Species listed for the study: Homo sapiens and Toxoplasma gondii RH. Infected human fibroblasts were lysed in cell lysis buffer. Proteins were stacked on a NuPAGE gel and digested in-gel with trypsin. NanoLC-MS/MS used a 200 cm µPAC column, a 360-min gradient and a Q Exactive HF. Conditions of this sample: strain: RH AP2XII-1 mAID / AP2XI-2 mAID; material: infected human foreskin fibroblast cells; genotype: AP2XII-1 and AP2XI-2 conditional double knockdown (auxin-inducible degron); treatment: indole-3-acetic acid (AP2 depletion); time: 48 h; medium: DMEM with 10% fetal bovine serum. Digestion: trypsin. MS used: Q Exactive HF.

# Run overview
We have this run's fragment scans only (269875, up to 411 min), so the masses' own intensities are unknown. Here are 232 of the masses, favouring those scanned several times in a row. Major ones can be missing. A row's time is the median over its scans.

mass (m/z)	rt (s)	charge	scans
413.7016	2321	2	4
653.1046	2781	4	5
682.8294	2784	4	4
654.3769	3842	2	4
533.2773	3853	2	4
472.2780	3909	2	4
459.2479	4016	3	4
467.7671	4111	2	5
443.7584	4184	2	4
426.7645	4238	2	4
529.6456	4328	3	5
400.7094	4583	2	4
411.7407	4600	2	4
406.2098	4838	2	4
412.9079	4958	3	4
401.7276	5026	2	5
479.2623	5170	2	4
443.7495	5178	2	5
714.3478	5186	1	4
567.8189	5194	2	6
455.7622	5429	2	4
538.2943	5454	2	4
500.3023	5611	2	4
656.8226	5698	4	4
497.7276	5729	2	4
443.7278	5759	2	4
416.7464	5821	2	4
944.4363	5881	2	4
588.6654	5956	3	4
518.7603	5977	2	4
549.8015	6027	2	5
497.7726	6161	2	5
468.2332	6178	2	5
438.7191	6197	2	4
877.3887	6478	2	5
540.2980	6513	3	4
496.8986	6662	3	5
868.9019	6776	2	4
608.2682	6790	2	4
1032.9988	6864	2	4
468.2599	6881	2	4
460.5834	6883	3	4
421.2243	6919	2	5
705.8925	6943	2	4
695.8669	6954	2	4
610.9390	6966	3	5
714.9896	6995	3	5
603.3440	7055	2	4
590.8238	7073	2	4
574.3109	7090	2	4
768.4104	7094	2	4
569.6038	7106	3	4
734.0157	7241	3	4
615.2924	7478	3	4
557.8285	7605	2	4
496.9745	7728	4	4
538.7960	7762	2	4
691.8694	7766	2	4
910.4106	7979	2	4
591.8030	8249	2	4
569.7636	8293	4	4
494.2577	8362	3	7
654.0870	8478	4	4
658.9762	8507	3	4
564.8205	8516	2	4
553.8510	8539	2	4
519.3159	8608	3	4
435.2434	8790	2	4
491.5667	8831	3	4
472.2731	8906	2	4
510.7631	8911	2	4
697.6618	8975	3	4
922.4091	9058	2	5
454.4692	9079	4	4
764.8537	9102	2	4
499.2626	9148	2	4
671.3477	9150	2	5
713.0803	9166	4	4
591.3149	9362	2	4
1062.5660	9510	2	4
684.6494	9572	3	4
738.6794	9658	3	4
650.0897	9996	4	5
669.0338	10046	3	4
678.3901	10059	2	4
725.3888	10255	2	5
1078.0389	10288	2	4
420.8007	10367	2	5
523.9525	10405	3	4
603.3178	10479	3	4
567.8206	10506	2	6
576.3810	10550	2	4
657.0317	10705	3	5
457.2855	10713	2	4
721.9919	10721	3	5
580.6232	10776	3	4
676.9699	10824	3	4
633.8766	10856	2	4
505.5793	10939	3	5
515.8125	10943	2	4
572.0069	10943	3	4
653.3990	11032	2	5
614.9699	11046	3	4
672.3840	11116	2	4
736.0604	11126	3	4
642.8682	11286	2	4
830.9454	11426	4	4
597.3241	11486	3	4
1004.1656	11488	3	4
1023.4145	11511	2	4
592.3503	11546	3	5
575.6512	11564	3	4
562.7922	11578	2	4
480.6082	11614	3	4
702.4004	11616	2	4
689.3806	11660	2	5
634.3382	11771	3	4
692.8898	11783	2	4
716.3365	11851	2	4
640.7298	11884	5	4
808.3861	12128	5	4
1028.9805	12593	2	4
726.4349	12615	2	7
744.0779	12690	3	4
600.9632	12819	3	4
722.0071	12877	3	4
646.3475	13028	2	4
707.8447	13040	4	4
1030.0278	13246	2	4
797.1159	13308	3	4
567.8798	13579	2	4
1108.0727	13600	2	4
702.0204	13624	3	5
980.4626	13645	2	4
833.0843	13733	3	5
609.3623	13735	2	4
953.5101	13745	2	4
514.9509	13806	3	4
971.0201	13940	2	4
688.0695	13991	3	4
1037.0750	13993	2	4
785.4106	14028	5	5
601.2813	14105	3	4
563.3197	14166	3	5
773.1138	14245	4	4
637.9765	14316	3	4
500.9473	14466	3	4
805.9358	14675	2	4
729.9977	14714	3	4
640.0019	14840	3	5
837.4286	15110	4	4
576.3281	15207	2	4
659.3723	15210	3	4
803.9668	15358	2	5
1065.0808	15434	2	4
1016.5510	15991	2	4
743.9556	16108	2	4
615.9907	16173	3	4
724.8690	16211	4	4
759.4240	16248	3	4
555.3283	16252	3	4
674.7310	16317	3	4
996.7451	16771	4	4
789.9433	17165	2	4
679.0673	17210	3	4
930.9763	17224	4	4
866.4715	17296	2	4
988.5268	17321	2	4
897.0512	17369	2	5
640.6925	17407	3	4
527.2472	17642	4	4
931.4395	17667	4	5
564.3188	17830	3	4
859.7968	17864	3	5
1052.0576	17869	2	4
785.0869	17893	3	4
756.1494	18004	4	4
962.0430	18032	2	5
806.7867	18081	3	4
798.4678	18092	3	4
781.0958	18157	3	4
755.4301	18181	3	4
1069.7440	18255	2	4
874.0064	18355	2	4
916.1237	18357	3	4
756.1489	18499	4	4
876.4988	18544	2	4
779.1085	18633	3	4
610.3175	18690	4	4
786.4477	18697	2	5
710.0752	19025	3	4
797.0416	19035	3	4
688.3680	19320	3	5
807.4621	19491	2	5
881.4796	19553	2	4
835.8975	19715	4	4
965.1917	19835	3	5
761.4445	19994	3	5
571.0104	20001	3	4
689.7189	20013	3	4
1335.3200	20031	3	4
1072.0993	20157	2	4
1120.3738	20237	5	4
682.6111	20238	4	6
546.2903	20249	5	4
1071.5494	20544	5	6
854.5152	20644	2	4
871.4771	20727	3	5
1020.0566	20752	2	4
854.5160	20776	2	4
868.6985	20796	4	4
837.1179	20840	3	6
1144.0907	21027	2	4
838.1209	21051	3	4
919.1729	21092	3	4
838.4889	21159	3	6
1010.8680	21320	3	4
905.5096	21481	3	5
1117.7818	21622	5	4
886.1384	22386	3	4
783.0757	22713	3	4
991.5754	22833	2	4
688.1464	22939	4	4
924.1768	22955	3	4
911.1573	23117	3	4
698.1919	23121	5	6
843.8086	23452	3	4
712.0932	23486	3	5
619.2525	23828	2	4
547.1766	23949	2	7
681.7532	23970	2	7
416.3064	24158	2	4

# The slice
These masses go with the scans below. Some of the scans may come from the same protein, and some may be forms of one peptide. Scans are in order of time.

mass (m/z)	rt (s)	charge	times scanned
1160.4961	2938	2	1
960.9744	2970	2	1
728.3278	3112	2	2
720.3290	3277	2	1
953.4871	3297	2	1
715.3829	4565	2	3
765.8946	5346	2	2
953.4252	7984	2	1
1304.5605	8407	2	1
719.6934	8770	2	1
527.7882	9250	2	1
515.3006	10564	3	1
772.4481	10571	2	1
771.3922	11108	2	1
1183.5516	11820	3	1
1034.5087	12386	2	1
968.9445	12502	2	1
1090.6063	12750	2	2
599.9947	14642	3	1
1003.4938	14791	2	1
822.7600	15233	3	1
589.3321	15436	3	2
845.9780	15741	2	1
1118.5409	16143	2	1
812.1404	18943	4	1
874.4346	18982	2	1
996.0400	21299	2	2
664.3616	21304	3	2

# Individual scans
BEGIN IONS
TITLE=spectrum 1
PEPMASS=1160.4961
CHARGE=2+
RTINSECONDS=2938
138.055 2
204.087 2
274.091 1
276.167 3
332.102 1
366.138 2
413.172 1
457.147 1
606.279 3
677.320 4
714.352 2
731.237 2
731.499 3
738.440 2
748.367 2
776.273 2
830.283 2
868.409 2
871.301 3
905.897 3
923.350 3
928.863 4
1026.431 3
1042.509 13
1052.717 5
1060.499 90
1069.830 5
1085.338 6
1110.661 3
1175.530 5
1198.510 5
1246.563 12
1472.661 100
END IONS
Candidates, best first:
1. AAC[+57.0215]GNC[+57.0215]GGVPEADPSQAAGTGDTR via the M+1 peak (probable)
Source protein: RanBP2-type domain-containing protein (TGRH88_032010, A0A7J6K7U1, Toxoplasma gondii)
Peak labels:
276.167 → y2
332.102 → int C[+57.0215]GN
457.147 → b5-NH3
606.279 → y6
677.320 → y7
748.367 → y8
830.283 → b9-NH3
1060.499 → y11
1175.530 → y12
1246.563 → y13
1472.661 → y15

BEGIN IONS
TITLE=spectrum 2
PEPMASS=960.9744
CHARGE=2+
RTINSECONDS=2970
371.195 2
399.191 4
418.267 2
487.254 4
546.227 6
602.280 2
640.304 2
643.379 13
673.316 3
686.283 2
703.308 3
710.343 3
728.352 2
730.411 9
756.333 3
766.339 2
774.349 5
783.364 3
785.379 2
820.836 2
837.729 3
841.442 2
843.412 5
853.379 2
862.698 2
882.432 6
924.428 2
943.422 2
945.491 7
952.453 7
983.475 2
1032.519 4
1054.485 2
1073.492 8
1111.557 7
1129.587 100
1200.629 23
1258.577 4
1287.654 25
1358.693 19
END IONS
Candidates, best first:
1. QSSLM[+15.9949]ASAPSSQSPQAVTK (secure)
Source protein: AP complex subunit beta (BN1205_090420, B9QK09, Toxoplasma gondii)
Peak labels:
399.191 → b4-NH3
418.267 → y4
546.227 → b5-NH3
643.379 → y6
703.308 → b7-H2O
730.411 → y7
774.349 → b8-H2O
841.442 → y8-NH3
952.453 → precursor-NH3++
1129.587 → y11
1200.629 → y12
1287.654 → y13
1358.693 → y14

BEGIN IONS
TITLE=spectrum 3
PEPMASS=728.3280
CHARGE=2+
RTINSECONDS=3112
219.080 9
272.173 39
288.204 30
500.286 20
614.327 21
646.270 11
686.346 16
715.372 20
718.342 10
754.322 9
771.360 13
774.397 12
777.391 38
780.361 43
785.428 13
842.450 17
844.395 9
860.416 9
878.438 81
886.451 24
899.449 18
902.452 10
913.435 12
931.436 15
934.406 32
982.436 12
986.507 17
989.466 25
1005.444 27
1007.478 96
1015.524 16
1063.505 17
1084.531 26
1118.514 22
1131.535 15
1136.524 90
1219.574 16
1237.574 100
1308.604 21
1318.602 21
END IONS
Candidates, best first:
1. M[+15.9949]ATEETYNPDLR (secure)
Source protein: AP complex subunit beta (BN1205_090420, B9QK09, Toxoplasma gondii)
Peak labels:
219.080 → b2
288.204 → y2
500.286 → y4
614.327 → y5
777.391 → y6
878.438 → y7
989.466 → y8-H2O
1007.478 → y8
1118.514 → y9-H2O
1136.524 → y9
1237.574 → y10
1308.604 → y11

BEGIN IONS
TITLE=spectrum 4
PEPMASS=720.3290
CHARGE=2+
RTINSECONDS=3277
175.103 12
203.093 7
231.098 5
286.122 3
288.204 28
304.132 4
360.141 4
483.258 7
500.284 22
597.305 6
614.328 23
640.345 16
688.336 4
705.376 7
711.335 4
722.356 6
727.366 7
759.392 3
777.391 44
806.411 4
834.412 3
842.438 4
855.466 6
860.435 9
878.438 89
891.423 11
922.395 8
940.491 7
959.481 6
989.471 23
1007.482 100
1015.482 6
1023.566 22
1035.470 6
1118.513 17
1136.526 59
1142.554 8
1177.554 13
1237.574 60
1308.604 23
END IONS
Relative to scan 3, the neutral mass is about 16.00 Da lighter. The peaks in common include scan 3's y4, y5, y6, y7, y8, y9, y10 and y11.
Candidates, best first:
1. MATEETYNPDLR (secure)
Source protein: AP complex subunit beta (BN1205_090420, B9QK09, Toxoplasma gondii)
Peak labels:
231.098 → int TE
286.122 → b3-H2O
288.204 → y2
304.132 → b3
360.141 → int TEE
483.258 → y4-NH3
500.284 → y4
597.305 → y5-NH3
614.328 → y5
777.391 → y6
860.435 → y7-H2O
878.438 → y7
989.471 → y8-H2O
1007.482 → y8
1118.513 → y9-H2O
1136.526 → y9
1237.574 → y10
1308.604 → y11

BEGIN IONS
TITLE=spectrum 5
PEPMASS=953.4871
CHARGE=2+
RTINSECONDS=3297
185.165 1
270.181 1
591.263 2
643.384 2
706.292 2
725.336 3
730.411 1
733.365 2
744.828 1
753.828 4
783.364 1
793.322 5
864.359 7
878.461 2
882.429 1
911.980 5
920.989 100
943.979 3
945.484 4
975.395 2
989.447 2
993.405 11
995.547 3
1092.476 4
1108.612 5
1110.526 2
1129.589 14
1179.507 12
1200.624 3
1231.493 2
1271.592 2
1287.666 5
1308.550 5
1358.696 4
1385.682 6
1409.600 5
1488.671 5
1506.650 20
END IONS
Candidates, best first:
1. QSSLMASAPSSQSPQAVTK via the M+1 peak (probable)
Source protein: AP complex subunit beta (BN1205_090420, B9QK09, Toxoplasma gondii)
Peak labels:
643.384 → y6
730.411 → y7
943.979 → precursor-H2O++
1129.589 → y11
1200.624 → y12
1287.666 → y13
1358.696 → y14

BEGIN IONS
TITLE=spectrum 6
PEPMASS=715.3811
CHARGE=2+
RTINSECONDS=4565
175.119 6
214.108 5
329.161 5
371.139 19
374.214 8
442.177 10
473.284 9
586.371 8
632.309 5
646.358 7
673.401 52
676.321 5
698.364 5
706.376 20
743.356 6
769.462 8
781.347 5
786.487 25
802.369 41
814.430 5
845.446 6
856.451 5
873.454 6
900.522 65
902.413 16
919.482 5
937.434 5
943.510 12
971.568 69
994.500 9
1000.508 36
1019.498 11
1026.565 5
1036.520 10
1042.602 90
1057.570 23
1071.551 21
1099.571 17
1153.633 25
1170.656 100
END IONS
Candidates, best first:
1. QMQAANISLVAQR (probable)
Source protein: AP complex subunit beta (BN1205_090420, B9QK09, Toxoplasma gondii)
Peak labels:
175.119 → y1
371.139 → b3-NH3
374.214 → y3
442.177 → b4-NH3
473.284 → y4
586.371 → y5
673.401 → y6
706.376 → precursor-H2O++
769.462 → y7-NH3
786.487 → y7
900.522 → y8
971.568 → y9
1042.602 → y10
1153.633 → y11-NH3
1170.656 → y11

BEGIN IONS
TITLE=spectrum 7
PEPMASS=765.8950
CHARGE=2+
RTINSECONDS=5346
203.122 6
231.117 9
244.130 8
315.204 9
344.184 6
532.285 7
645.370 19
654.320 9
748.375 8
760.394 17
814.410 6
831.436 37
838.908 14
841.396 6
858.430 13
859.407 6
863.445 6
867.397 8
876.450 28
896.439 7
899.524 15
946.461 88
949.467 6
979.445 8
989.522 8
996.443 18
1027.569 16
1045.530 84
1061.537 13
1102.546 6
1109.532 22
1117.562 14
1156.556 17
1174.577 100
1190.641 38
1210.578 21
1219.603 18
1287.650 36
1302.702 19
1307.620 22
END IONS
Candidates, best first:
1. TAALEVDADLSQAAR (secure)
Source protein: RanBP2-type domain-containing protein (TGRH88_032010, A0A7J6K7U1, Toxoplasma gondii)
Peak labels:
244.130 → b3
532.285 → y5
645.370 → y6
760.394 → y7
814.410 → y8-NH3
831.436 → y8
946.461 → y9
1045.530 → y10
1156.556 → y11-H2O
1174.577 → y11
1287.650 → y12

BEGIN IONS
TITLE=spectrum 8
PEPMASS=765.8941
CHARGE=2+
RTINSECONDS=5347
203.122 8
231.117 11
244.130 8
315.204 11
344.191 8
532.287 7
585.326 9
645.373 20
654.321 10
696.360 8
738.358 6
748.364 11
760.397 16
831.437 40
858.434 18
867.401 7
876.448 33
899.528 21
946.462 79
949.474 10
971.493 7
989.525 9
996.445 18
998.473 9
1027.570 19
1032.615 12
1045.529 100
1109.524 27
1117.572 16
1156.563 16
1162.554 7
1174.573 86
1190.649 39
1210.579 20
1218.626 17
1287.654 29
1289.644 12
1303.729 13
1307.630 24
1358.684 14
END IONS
The same precursor as scan 7 and at about the same time. Recurring here: scan 7's y5, y6, y7, y8, y9, y10, y11 and y12.
Candidates, best first:
1. TAALEVDADLSQAAR (secure)
Source protein: RanBP2-type domain-containing protein (TGRH88_032010, A0A7J6K7U1, Toxoplasma gondii)
Peak labels:
244.130 → b3
532.287 → y5
585.326 → b6
645.373 → y6
760.397 → y7
831.437 → y8
946.462 → y9
1045.529 → y10
1156.563 → y11-H2O
1174.573 → y11
1287.654 → y12
1358.684 → y13

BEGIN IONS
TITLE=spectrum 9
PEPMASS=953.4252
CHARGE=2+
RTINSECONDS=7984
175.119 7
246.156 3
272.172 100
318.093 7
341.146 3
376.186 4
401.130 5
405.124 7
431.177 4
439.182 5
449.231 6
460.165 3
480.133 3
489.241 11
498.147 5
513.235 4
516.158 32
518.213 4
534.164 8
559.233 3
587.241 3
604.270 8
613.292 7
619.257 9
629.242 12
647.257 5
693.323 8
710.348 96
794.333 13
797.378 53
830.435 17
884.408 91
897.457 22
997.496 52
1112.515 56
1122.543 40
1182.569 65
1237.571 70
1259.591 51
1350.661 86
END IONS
Candidates, best first:
1. ESSDDLFDLSSPPEDPR (secure)
Source protein: AP complex subunit beta (BN1205_090420, B9QK09, Toxoplasma gondii)
Peak labels:
175.119 → y1
272.172 → y2
318.093 → int SDD
376.186 → int DLF
401.130 → b4-H2O
405.124 → int SSDD
431.177 → int SDDL
439.182 → int PPED
516.158 → b5-H2O
534.164 → b5
613.292 → y5
619.257 → a6
629.242 → b6-H2O
647.257 → b6
693.323 → y6-NH3
710.348 → y6
794.333 → b7
797.378 → y7
884.408 → y8
997.496 → y9
1112.515 → y10
1259.591 → y11

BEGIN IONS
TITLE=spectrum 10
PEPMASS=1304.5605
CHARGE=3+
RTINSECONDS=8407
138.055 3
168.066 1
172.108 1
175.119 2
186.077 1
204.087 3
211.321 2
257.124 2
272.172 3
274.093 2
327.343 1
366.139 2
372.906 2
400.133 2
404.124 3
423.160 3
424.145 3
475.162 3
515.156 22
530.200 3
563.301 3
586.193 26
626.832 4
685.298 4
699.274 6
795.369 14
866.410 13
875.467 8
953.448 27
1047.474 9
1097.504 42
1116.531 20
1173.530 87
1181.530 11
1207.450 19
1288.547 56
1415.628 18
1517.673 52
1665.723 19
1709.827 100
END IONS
Candidates, best first:
1. QAGC[+57.0215]DAIYDEAQAGYGHDPNIFTQN[+0.9840]GYSAGSGGAYGAR via the M+1 peak (uncertain)
Source protein: RanBP2-type domain-containing protein (TGRH88_032010, A0A7J6K7U1, Toxoplasma gondii), if the peptide is right
Peak labels:
172.108 → a2
175.119 → y1
257.124 → b3
400.133 → b4-NH3
404.124 → int AGC[+57.0215]D
515.156 → b5-NH3
586.193 → b6-NH3
699.274 → b7-NH3
795.369 → y9
866.410 → y10
953.448 → y11
1173.530 → y13
1288.547 → y14
1517.673 → y16

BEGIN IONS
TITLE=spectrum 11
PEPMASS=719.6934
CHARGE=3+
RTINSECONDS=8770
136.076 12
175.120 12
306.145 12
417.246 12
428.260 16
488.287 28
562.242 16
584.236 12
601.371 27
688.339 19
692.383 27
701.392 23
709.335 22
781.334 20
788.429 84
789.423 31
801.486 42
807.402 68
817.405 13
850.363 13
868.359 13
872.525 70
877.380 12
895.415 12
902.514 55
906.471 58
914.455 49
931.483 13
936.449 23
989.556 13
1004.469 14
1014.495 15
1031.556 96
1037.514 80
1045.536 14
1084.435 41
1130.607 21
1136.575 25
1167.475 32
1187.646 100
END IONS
Candidates, best first:
1. GSGSHGPSNSTDTVASLLAAAQK via the M+1 peak (probable)
Source protein: RanBP2-type domain-containing protein (TGRH88_032010, A0A7J6K7U1, Toxoplasma gondii)
Peak labels:
417.246 → y4
488.287 → y5
562.242 → b7-H2O
584.236 → b13-H2O++
601.371 → y6
781.334 → b9
801.486 → y8
868.359 → b10
872.525 → y9
1084.435 → b12
1167.475 → b13-H2O

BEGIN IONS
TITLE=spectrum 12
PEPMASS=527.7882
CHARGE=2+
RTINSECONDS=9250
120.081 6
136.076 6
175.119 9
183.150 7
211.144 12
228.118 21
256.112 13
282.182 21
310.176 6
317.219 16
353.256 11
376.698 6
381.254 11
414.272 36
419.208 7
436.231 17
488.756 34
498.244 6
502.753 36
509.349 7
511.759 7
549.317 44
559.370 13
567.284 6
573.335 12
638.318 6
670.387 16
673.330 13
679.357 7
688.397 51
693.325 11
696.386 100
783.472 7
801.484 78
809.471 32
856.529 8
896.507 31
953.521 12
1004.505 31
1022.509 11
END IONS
Candidates, best first:
1. TGSLFLFNR (secure)
Source protein: RanBP2-type domain-containing protein (TGRH88_032010, A0A7J6K7U1, Toxoplasma gondii)
Peak labels:
120.081 → imm F
175.119 → y1
419.208 → y3-NH3
436.231 → y3
549.317 → y4
679.357 → y5-NH3
696.386 → y5
809.471 → y6
896.507 → y7
953.521 → y8

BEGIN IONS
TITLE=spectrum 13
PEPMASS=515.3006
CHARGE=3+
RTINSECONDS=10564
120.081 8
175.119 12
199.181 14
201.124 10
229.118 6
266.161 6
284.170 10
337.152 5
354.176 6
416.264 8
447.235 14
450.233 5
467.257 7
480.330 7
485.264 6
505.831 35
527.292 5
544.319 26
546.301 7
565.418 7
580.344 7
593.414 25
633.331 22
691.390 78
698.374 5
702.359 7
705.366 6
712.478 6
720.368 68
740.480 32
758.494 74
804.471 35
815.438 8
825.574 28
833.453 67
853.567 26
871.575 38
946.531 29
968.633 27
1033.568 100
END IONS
Candidates, best first:
1. LIGNISLLSSVYHK (secure)
Source protein: AP complex subunit beta (BN1205_090420, B9QK09, Toxoplasma gondii)
Peak labels:
199.181 → a2
266.161 → y2-H2O
284.170 → y2
447.235 → y3
546.301 → y4
580.344 → b6-H2O
633.331 → y5
702.359 → y6-H2O
720.368 → y6
815.438 → y7-H2O
833.453 → y7
946.531 → y8
1033.568 → y9
Probably co-isolated: RLPLIFLR [z=2] - y1 175.119, b4 480.330, b5 593.414, b6 740.480, y6 758.494, b7 853.567, y7 871.575

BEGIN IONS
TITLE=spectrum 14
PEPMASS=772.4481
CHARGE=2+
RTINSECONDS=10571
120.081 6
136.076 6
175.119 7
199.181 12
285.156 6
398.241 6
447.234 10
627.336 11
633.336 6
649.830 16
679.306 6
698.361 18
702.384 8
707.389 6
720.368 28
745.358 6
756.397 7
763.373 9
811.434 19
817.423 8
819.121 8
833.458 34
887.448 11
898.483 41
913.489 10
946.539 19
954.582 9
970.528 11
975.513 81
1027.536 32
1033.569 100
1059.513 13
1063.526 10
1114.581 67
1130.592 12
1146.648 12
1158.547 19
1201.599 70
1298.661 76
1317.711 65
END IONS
Same neutral mass as scan 13, at another charge and at about the same time. Shared peaks include that scan's y3, y5, y6, y7, y8 and y9.
Candidates, best first:
1. LIGNISLLSSVYHK (secure)
Source protein: AP complex subunit beta (BN1205_090420, B9QK09, Toxoplasma gondii)
Peak labels:
136.076 → imm Y
199.181 → a2
285.156 → int IGN
398.241 → b4
447.234 → y3
633.336 → y5
707.389 → y13-NH3++
720.368 → y6
833.458 → y7
946.539 → y8
1033.569 → y9
1146.648 → y10
1317.711 → y12

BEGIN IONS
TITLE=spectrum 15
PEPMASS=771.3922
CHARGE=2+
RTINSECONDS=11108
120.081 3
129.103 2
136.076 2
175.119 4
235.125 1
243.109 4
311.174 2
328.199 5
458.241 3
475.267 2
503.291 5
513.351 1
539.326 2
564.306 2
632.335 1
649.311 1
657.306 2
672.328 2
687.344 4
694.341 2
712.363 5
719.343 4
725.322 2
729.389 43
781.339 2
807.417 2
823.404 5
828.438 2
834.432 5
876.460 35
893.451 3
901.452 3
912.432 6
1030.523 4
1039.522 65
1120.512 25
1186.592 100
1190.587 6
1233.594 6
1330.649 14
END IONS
Candidates, best first:
1. GGAGIFYFPEASAVR (secure)
Source protein: Putative transmembrane protein (BN1205_073270, V4ZE19, Toxoplasma gondii)
Peak labels:
120.081 → imm F
136.076 → imm Y
175.119 → y1
243.109 → b4
328.199 → y3-NH3
503.291 → y5
632.335 → y6
712.363 → y7-NH3
729.389 → y7
876.460 → y8
1039.522 → y9
1186.592 → y10

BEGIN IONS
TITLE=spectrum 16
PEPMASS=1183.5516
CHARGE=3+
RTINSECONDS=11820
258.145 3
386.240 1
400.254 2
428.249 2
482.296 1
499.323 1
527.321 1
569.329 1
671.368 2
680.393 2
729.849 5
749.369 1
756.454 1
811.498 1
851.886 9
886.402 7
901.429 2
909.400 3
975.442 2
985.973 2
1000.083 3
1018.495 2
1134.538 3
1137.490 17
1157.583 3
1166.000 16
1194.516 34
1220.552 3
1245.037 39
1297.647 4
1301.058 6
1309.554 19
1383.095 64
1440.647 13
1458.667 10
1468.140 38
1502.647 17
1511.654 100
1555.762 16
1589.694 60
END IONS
Candidates, best first:
1. SGLLGVSGIFETGGPTEEDEDESLSRPGGQGAEDR (probable)
Source protein: RanBP2-type domain-containing protein (TGRH88_032010, A0A7J6K7U1, Toxoplasma gondii)
Peak labels:
258.145 → b3
400.254 → a5
428.249 → b5
499.323 → a6
527.321 → b6
671.368 → b8
729.849 → y14++
851.886 → y16++
886.402 → y9
909.400 → y17++
1137.490 → y21++
1166.000 → y22++
1194.516 → y23++
1245.037 → y24++
1301.058 → y25-NH3++
1309.554 → y25++
1383.095 → y26++
1458.667 → y14
1468.140 → y28++
1502.647 → y29-H2O++
1511.654 → y29++
1589.694 → y31++

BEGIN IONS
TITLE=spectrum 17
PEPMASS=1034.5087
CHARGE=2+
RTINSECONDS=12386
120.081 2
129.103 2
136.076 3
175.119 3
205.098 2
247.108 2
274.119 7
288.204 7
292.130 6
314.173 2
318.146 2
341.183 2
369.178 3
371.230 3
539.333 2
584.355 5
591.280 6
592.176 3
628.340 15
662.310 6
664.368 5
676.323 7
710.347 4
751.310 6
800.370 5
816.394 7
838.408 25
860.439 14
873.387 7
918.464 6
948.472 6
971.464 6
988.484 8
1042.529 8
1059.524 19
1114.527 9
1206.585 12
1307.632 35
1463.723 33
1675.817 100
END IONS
Candidates, best first:
1. GFSVPN[+0.9840]GVTFAQMTPQDLR via the M+2 peak (probable)
Source protein: RanBP2-type domain-containing protein (TGRH88_032010, A0A7J6K7U1, Toxoplasma gondii)
Peak labels:
120.081 → imm F
175.119 → y1
205.098 → b2
274.119 → b3-H2O
288.204 → y2
292.130 → b3
369.178 → int VPN[+0.9840]G
628.340 → y5
838.408 → y15++
860.439 → y7
971.464 → y8-NH3
988.484 → y8
1059.524 → y9
1206.585 → b12
1307.632 → y11
1463.723 → y13
1675.817 → y15

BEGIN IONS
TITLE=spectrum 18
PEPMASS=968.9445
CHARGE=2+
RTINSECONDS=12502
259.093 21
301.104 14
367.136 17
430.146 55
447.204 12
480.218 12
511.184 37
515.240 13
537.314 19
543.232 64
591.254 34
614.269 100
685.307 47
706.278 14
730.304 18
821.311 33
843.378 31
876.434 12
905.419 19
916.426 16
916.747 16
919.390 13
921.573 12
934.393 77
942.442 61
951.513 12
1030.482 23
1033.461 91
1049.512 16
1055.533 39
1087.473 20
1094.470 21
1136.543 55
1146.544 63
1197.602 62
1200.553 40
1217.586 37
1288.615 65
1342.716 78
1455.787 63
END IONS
Candidates, best first: none found

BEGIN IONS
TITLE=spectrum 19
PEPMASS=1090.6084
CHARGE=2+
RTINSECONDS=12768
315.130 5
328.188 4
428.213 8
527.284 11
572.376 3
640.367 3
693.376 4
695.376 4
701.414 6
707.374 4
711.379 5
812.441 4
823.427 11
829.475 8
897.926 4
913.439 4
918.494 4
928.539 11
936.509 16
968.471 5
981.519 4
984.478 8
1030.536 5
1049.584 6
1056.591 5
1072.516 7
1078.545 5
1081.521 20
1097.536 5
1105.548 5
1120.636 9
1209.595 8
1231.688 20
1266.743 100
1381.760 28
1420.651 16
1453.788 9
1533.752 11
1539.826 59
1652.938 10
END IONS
Candidates, best first: no reliable match
Part of the spectrum fits: VLDAQLSADPLQVQEQLLAK [z=2] - b3 328.188, b5 527.284, y5 572.376, b6 640.367, y7 829.475, y11 1266.743, y12 1381.760

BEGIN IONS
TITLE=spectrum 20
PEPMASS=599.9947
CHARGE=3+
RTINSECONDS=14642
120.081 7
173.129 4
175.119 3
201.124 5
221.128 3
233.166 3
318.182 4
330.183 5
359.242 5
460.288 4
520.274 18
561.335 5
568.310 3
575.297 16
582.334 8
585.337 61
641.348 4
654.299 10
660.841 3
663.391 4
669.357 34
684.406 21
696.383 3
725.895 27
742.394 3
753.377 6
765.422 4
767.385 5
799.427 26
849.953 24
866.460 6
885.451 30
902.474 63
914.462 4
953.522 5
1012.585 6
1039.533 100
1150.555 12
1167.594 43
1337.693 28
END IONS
Candidates, best first:
1. VTFLGLQHW[+31.9898]VPELAR (probable)
Source protein: Lactadherin (MFGE8, Q08431, Homo sapiens)
Peak labels:
120.081 → imm F
173.129 → a2
175.119 → y1
201.124 → b2
318.182 → int FLG
330.183 → b3-H2O
359.242 → y3
520.274 → y8++
568.310 → y5-NH3
575.297 → y9-H2O++
585.337 → y5
660.841 → y11-NH3++
669.357 → y11++
684.406 → y6
725.895 → y12++
799.427 → y13++
849.953 → y14++
885.451 → y7-NH3
902.474 → y7
1039.533 → y8
1167.594 → y9
1337.693 → y11

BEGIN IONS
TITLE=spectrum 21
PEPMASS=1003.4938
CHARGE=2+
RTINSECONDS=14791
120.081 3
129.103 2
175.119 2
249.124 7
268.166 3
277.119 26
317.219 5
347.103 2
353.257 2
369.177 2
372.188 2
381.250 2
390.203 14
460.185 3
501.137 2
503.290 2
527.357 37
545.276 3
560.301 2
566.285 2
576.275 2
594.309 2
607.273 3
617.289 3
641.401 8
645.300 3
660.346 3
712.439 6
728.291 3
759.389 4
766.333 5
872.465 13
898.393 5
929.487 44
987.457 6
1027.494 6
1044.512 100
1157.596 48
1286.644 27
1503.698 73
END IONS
Candidates, best first:
1. FELLGC[+57.0215]ELN[+0.9840]GC[+57.0215]ANPLGLK (secure)
Source protein: Lactadherin (MFGE8, Q08431, Homo sapiens)
Peak labels:
120.081 → imm F
129.103 → y1-H2O
249.124 → a2
268.166 → int PLG
277.119 → b2
317.219 → y3
347.103 → int GC[+57.0215]E
372.188 → b3-H2O
381.250 → int PLGL
390.203 → b3
460.185 → int LGC[+57.0215]E
503.290 → b4
527.357 → y5
560.301 → b5
641.401 → y6
712.439 → y7
872.465 → y8
929.487 → y9
1027.494 → y10-NH3
1044.512 → y10
1157.596 → y11
1286.644 → y12
1503.698 → y14

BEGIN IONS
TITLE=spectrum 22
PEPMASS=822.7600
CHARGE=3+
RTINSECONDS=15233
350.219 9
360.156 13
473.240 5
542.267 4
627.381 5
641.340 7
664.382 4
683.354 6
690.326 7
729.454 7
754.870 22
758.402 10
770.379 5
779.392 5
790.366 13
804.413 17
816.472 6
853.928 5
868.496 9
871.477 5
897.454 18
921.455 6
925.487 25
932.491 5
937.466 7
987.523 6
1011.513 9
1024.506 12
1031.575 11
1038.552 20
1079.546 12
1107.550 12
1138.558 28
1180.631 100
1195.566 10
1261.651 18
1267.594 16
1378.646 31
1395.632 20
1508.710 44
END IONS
Candidates, best first:
1. TVPFDLSVVLQENSSADKDVFR (secure)
Source protein: AP complex subunit beta (BN1205_090420, B9QK09, Toxoplasma gondii)
Peak labels:
360.156 → int PFD
473.240 → int PFDL
542.267 → b5-H2O
664.382 → y5
754.870 → y13++
779.392 → y6
804.413 → y14++
853.928 → y15++
897.454 → y16++
937.466 → y8
1011.513 → y18++
1024.506 → y9
1138.558 → y10
1267.594 → y11
1378.646 → y12-NH3
1395.632 → y12
1508.710 → y13

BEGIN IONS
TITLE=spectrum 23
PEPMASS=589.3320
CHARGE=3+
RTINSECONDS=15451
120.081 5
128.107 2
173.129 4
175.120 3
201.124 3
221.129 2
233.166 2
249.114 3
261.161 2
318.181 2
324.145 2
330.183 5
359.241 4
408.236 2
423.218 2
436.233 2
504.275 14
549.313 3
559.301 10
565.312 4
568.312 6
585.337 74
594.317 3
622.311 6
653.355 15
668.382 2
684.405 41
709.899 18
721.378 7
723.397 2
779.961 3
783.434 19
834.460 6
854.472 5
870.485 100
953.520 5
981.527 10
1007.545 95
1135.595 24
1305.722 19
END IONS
Relative to scan 20, the neutral mass is about 31.99 Da lighter. The peaks in common include scan 20's b2, y1, y3, y5 and y6. Moved by the same mass, divided by the ion's charge: that scan's y7 to 870.485, y8 to 1007.545, y8++ to 504.275, y9 to 1135.595, y11++ to 653.355.
Candidates, best first:
1. VTFLGLQHWVPELAR (secure)
Source protein: Lactadherin (MFGE8, Q08431, Homo sapiens)
Peak labels:
120.081 → imm F
173.129 → a2
175.120 → y1
201.124 → b2
233.166 → int FL-CO
261.161 → int FL
318.181 → int FLG
324.145 → int HW
330.183 → b3-H2O
359.241 → y3
423.218 → int HWV
436.233 → int GLQH
504.275 → y8++
559.301 → y9-H2O++
585.337 → y5
653.355 → y11++
684.405 → y6
709.899 → y12++
783.434 → y13++
870.485 → y7
1007.545 → y8
1135.595 → y9

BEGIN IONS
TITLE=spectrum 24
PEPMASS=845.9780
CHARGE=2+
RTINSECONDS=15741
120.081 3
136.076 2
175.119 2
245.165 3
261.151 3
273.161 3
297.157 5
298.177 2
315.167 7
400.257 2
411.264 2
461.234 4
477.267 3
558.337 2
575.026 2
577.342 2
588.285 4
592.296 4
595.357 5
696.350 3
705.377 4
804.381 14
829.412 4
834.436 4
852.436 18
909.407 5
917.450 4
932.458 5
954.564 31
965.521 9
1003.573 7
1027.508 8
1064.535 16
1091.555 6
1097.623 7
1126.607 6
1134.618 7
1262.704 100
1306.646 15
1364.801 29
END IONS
Candidates, best first: no peptide assigned
Part of the spectrum fits: ISNIPSLIFLDATTGK [z=2] - b3 315.167, y5 477.267, y6 592.296, y7 705.377, y12 1262.704

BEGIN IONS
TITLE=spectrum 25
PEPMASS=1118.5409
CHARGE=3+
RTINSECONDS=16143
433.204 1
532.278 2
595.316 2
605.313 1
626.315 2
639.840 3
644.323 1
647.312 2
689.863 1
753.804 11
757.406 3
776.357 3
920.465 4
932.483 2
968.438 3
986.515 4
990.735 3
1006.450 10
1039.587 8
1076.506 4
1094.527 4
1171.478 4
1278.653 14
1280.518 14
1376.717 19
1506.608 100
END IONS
Candidates, best first:
1. KASDEILYSSIAVLENIPENC[+57.0215]TEEDVEER via the M+1 peak (probable)
Source protein: RanBP2-type domain-containing protein (TGRH88_032010, A0A7J6K7U1, Toxoplasma gondii)
Peak labels:
433.204 → y3
532.278 → y4
595.316 → b11-H2O++
626.315 → b6-H2O
639.840 → b12++
644.323 → b6
647.312 → y5
753.804 → y12++
757.406 → b7
776.357 → y6
920.465 → b8
1006.450 → y8
1076.506 → b10-H2O
1094.527 → b10
1278.653 → b12
1280.518 → y10
1506.608 → y12

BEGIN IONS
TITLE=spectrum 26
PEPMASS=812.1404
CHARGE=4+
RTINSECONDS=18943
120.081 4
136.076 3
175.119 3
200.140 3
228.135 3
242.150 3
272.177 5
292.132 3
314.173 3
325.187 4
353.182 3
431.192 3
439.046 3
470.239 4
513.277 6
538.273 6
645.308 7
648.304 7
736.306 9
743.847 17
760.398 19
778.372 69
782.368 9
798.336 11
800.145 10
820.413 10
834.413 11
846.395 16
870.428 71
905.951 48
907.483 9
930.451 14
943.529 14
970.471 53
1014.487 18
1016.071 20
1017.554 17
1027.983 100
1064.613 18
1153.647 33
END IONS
Candidates, best first:
1. EAGIEFATATSIDEALAAMSLSEGADRHPER (uncertain)
Source protein: Coiled-coil domain-containing protein (BN1205_059960, A0A0F7VA90, Toxoplasma gondii), if the peptide is right
Peak labels:
120.081 → imm F
175.119 → y1
242.150 → int AGI
314.173 → int EAL
353.182 → b4-H2O
538.273 → y4
778.372 → y14++
870.428 → y16++
905.951 → y17++
970.471 → y18++
1027.983 → y19++

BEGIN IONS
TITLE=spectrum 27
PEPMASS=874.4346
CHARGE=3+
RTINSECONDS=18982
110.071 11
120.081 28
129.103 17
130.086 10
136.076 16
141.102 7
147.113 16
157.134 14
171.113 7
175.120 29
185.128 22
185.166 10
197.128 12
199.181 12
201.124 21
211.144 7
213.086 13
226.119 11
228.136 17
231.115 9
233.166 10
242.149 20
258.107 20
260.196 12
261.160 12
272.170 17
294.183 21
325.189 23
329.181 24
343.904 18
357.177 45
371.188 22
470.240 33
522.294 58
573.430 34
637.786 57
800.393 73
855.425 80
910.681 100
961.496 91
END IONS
Candidates, best first: no reliable match

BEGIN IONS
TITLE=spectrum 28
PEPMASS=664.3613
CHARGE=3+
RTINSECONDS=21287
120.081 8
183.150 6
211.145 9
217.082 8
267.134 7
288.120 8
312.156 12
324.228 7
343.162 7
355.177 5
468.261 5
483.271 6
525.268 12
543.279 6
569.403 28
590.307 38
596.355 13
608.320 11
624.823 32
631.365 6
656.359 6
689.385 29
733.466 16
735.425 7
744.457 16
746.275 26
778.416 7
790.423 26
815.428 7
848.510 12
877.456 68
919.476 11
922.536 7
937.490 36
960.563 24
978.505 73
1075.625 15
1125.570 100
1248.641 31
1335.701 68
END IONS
Candidates, best first:
1. SEAAALLPLFTSTVC[+57.0215]AALR (secure)
Source protein: AP complex subunit beta (BN1205_090420, B9QK09, Toxoplasma gondii)
Peak labels:
120.081 → imm F
183.150 → int LP-CO
211.145 → int LP
217.082 → b2
288.120 → b3
324.228 → int LLP
343.162 → int EAAA
525.268 → b6-H2O
543.279 → b6
590.307 → y5
656.359 → b7
689.385 → y6
790.423 → y7
877.456 → y8
978.505 → y9
1125.570 → y10
1335.701 → y12

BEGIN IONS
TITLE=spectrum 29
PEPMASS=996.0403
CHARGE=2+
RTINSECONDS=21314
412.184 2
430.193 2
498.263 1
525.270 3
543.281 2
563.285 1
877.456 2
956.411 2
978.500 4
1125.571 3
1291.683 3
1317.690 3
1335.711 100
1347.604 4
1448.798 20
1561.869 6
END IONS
The same neutral mass as scan 28, at another charge and at about the same time. Recurring here: that scan's b6, y8, y9, y10 and y12.
Candidates, best first:
1. SEAAALLPLFTSTVC[+57.0215]AALR (probable)
Source protein: AP complex subunit beta (BN1205_090420, B9QK09, Toxoplasma gondii)
Peak labels:
412.184 → b5-H2O
430.193 → b5
525.270 → b6-H2O
543.281 → b6
563.285 → y10++
877.456 → y8
978.500 → y9
1125.571 → y10
1317.690 → y12-H2O
1335.711 → y12
1448.798 → y13
1561.869 → y14

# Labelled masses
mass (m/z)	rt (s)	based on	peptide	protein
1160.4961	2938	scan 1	AAC[+57.0215]GNC[+57.0215]GGVPEADPSQAAGTGDTR via the M+1 peak	RanBP2-type domain-containing protein (A0A7J6K7U1)
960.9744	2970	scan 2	QSSLM[+15.9949]ASAPSSQSPQAVTK	AP complex subunit beta (B9QK09)
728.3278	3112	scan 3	M[+15.9949]ATEETYNPDLR	AP complex subunit beta (B9QK09)
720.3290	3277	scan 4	MATEETYNPDLR	AP complex subunit beta (B9QK09)
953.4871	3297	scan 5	QSSLMASAPSSQSPQAVTK via the M+1 peak	AP complex subunit beta (B9QK09)
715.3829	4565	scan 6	QMQAANISLVAQR	AP complex subunit beta (B9QK09)
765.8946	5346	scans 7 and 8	TAALEVDADLSQAAR	RanBP2-type domain-containing protein (A0A7J6K7U1)
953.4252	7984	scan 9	ESSDDLFDLSSPPEDPR	AP complex subunit beta (B9QK09)
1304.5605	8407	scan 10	QAGC[+57.0215]DAIYDEAQAGYGHDPNIFTQN[+0.9840]GYSAGSGGAYGAR via the M+1 peak (uncertain)	RanBP2-type domain-containing protein (A0A7J6K7U1), if the peptide is right
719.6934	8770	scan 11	GSGSHGPSNSTDTVASLLAAAQK via the M+1 peak	RanBP2-type domain-containing protein (A0A7J6K7U1)
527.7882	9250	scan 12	TGSLFLFNR	RanBP2-type domain-containing protein (A0A7J6K7U1)
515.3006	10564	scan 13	LIGNISLLSSVYHK	AP complex subunit beta (B9QK09)
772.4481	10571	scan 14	LIGNISLLSSVYHK	AP complex subunit beta (B9QK09)
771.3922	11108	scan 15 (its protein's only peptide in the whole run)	GGAGIFYFPEASAVR	Putative transmembrane protein (V4ZE19) (rests on one peptide)
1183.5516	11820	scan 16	SGLLGVSGIFETGGPTEEDEDESLSRPGGQGAEDR	RanBP2-type domain-containing protein (A0A7J6K7U1)
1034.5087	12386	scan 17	GFSVPN[+0.9840]GVTFAQMTPQDLR via the M+2 peak	RanBP2-type domain-containing protein (A0A7J6K7U1)
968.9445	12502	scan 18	unknown	-
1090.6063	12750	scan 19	unknown	-
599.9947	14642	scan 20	VTFLGLQHW[+31.9898]VPELAR	MFGE8
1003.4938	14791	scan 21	FELLGC[+57.0215]ELN[+0.9840]GC[+57.0215]ANPLGLK	MFGE8
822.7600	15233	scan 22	TVPFDLSVVLQENSSADKDVFR	AP complex subunit beta (B9QK09)
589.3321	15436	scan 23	VTFLGLQHWVPELAR	MFGE8
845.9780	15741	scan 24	unknown	-
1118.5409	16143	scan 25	KASDEILYSSIAVLENIPENC[+57.0215]TEEDVEER via the M+1 peak	RanBP2-type domain-containing protein (A0A7J6K7U1)
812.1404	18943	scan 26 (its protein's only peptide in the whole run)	EAGIEFATATSIDEALAAMSLSEGADRHPER (uncertain)	Coiled-coil domain-containing protein (A0A0F7VA90), if the peptide is right (rests on one peptide)
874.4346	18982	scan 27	unknown	-
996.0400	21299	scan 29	SEAAALLPLFTSTVC[+57.0215]AALR	AP complex subunit beta (B9QK09)
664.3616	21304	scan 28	SEAAALLPLFTSTVC[+57.0215]AALR	AP complex subunit beta (B9QK09)

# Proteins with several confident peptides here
- Scans 1, 7, 8, 11, 12, 16, 17 and 25: 7 peptides of RanBP2-type domain-containing protein (TGRH88_032010, A0A7J6K7U1, Toxoplasma gondii). These scans cover residues 242-270, 279-297, 338-346, 357-371, 402-425, 725-747 and 951-985 of its 1082 residues. Scan 10 may belong here too.
- Scans 2, 3, 4, 5, 6, 9, 13, 14, 22, 28 and 29: 7 peptides of AP complex subunit beta (BN1205_090420, B9QK09, Toxoplasma gondii). These scans cover residues 511-522, 565-578, 667-683, 799-820, 831-862 and 901-919 of its 924 residues.
- Scans 20, 21 and 23: 2 peptides of Lactadherin (MFGE8, Q08431, Homo sapiens). These scans cover residues 93-107 and 220-237 of its 387 residues.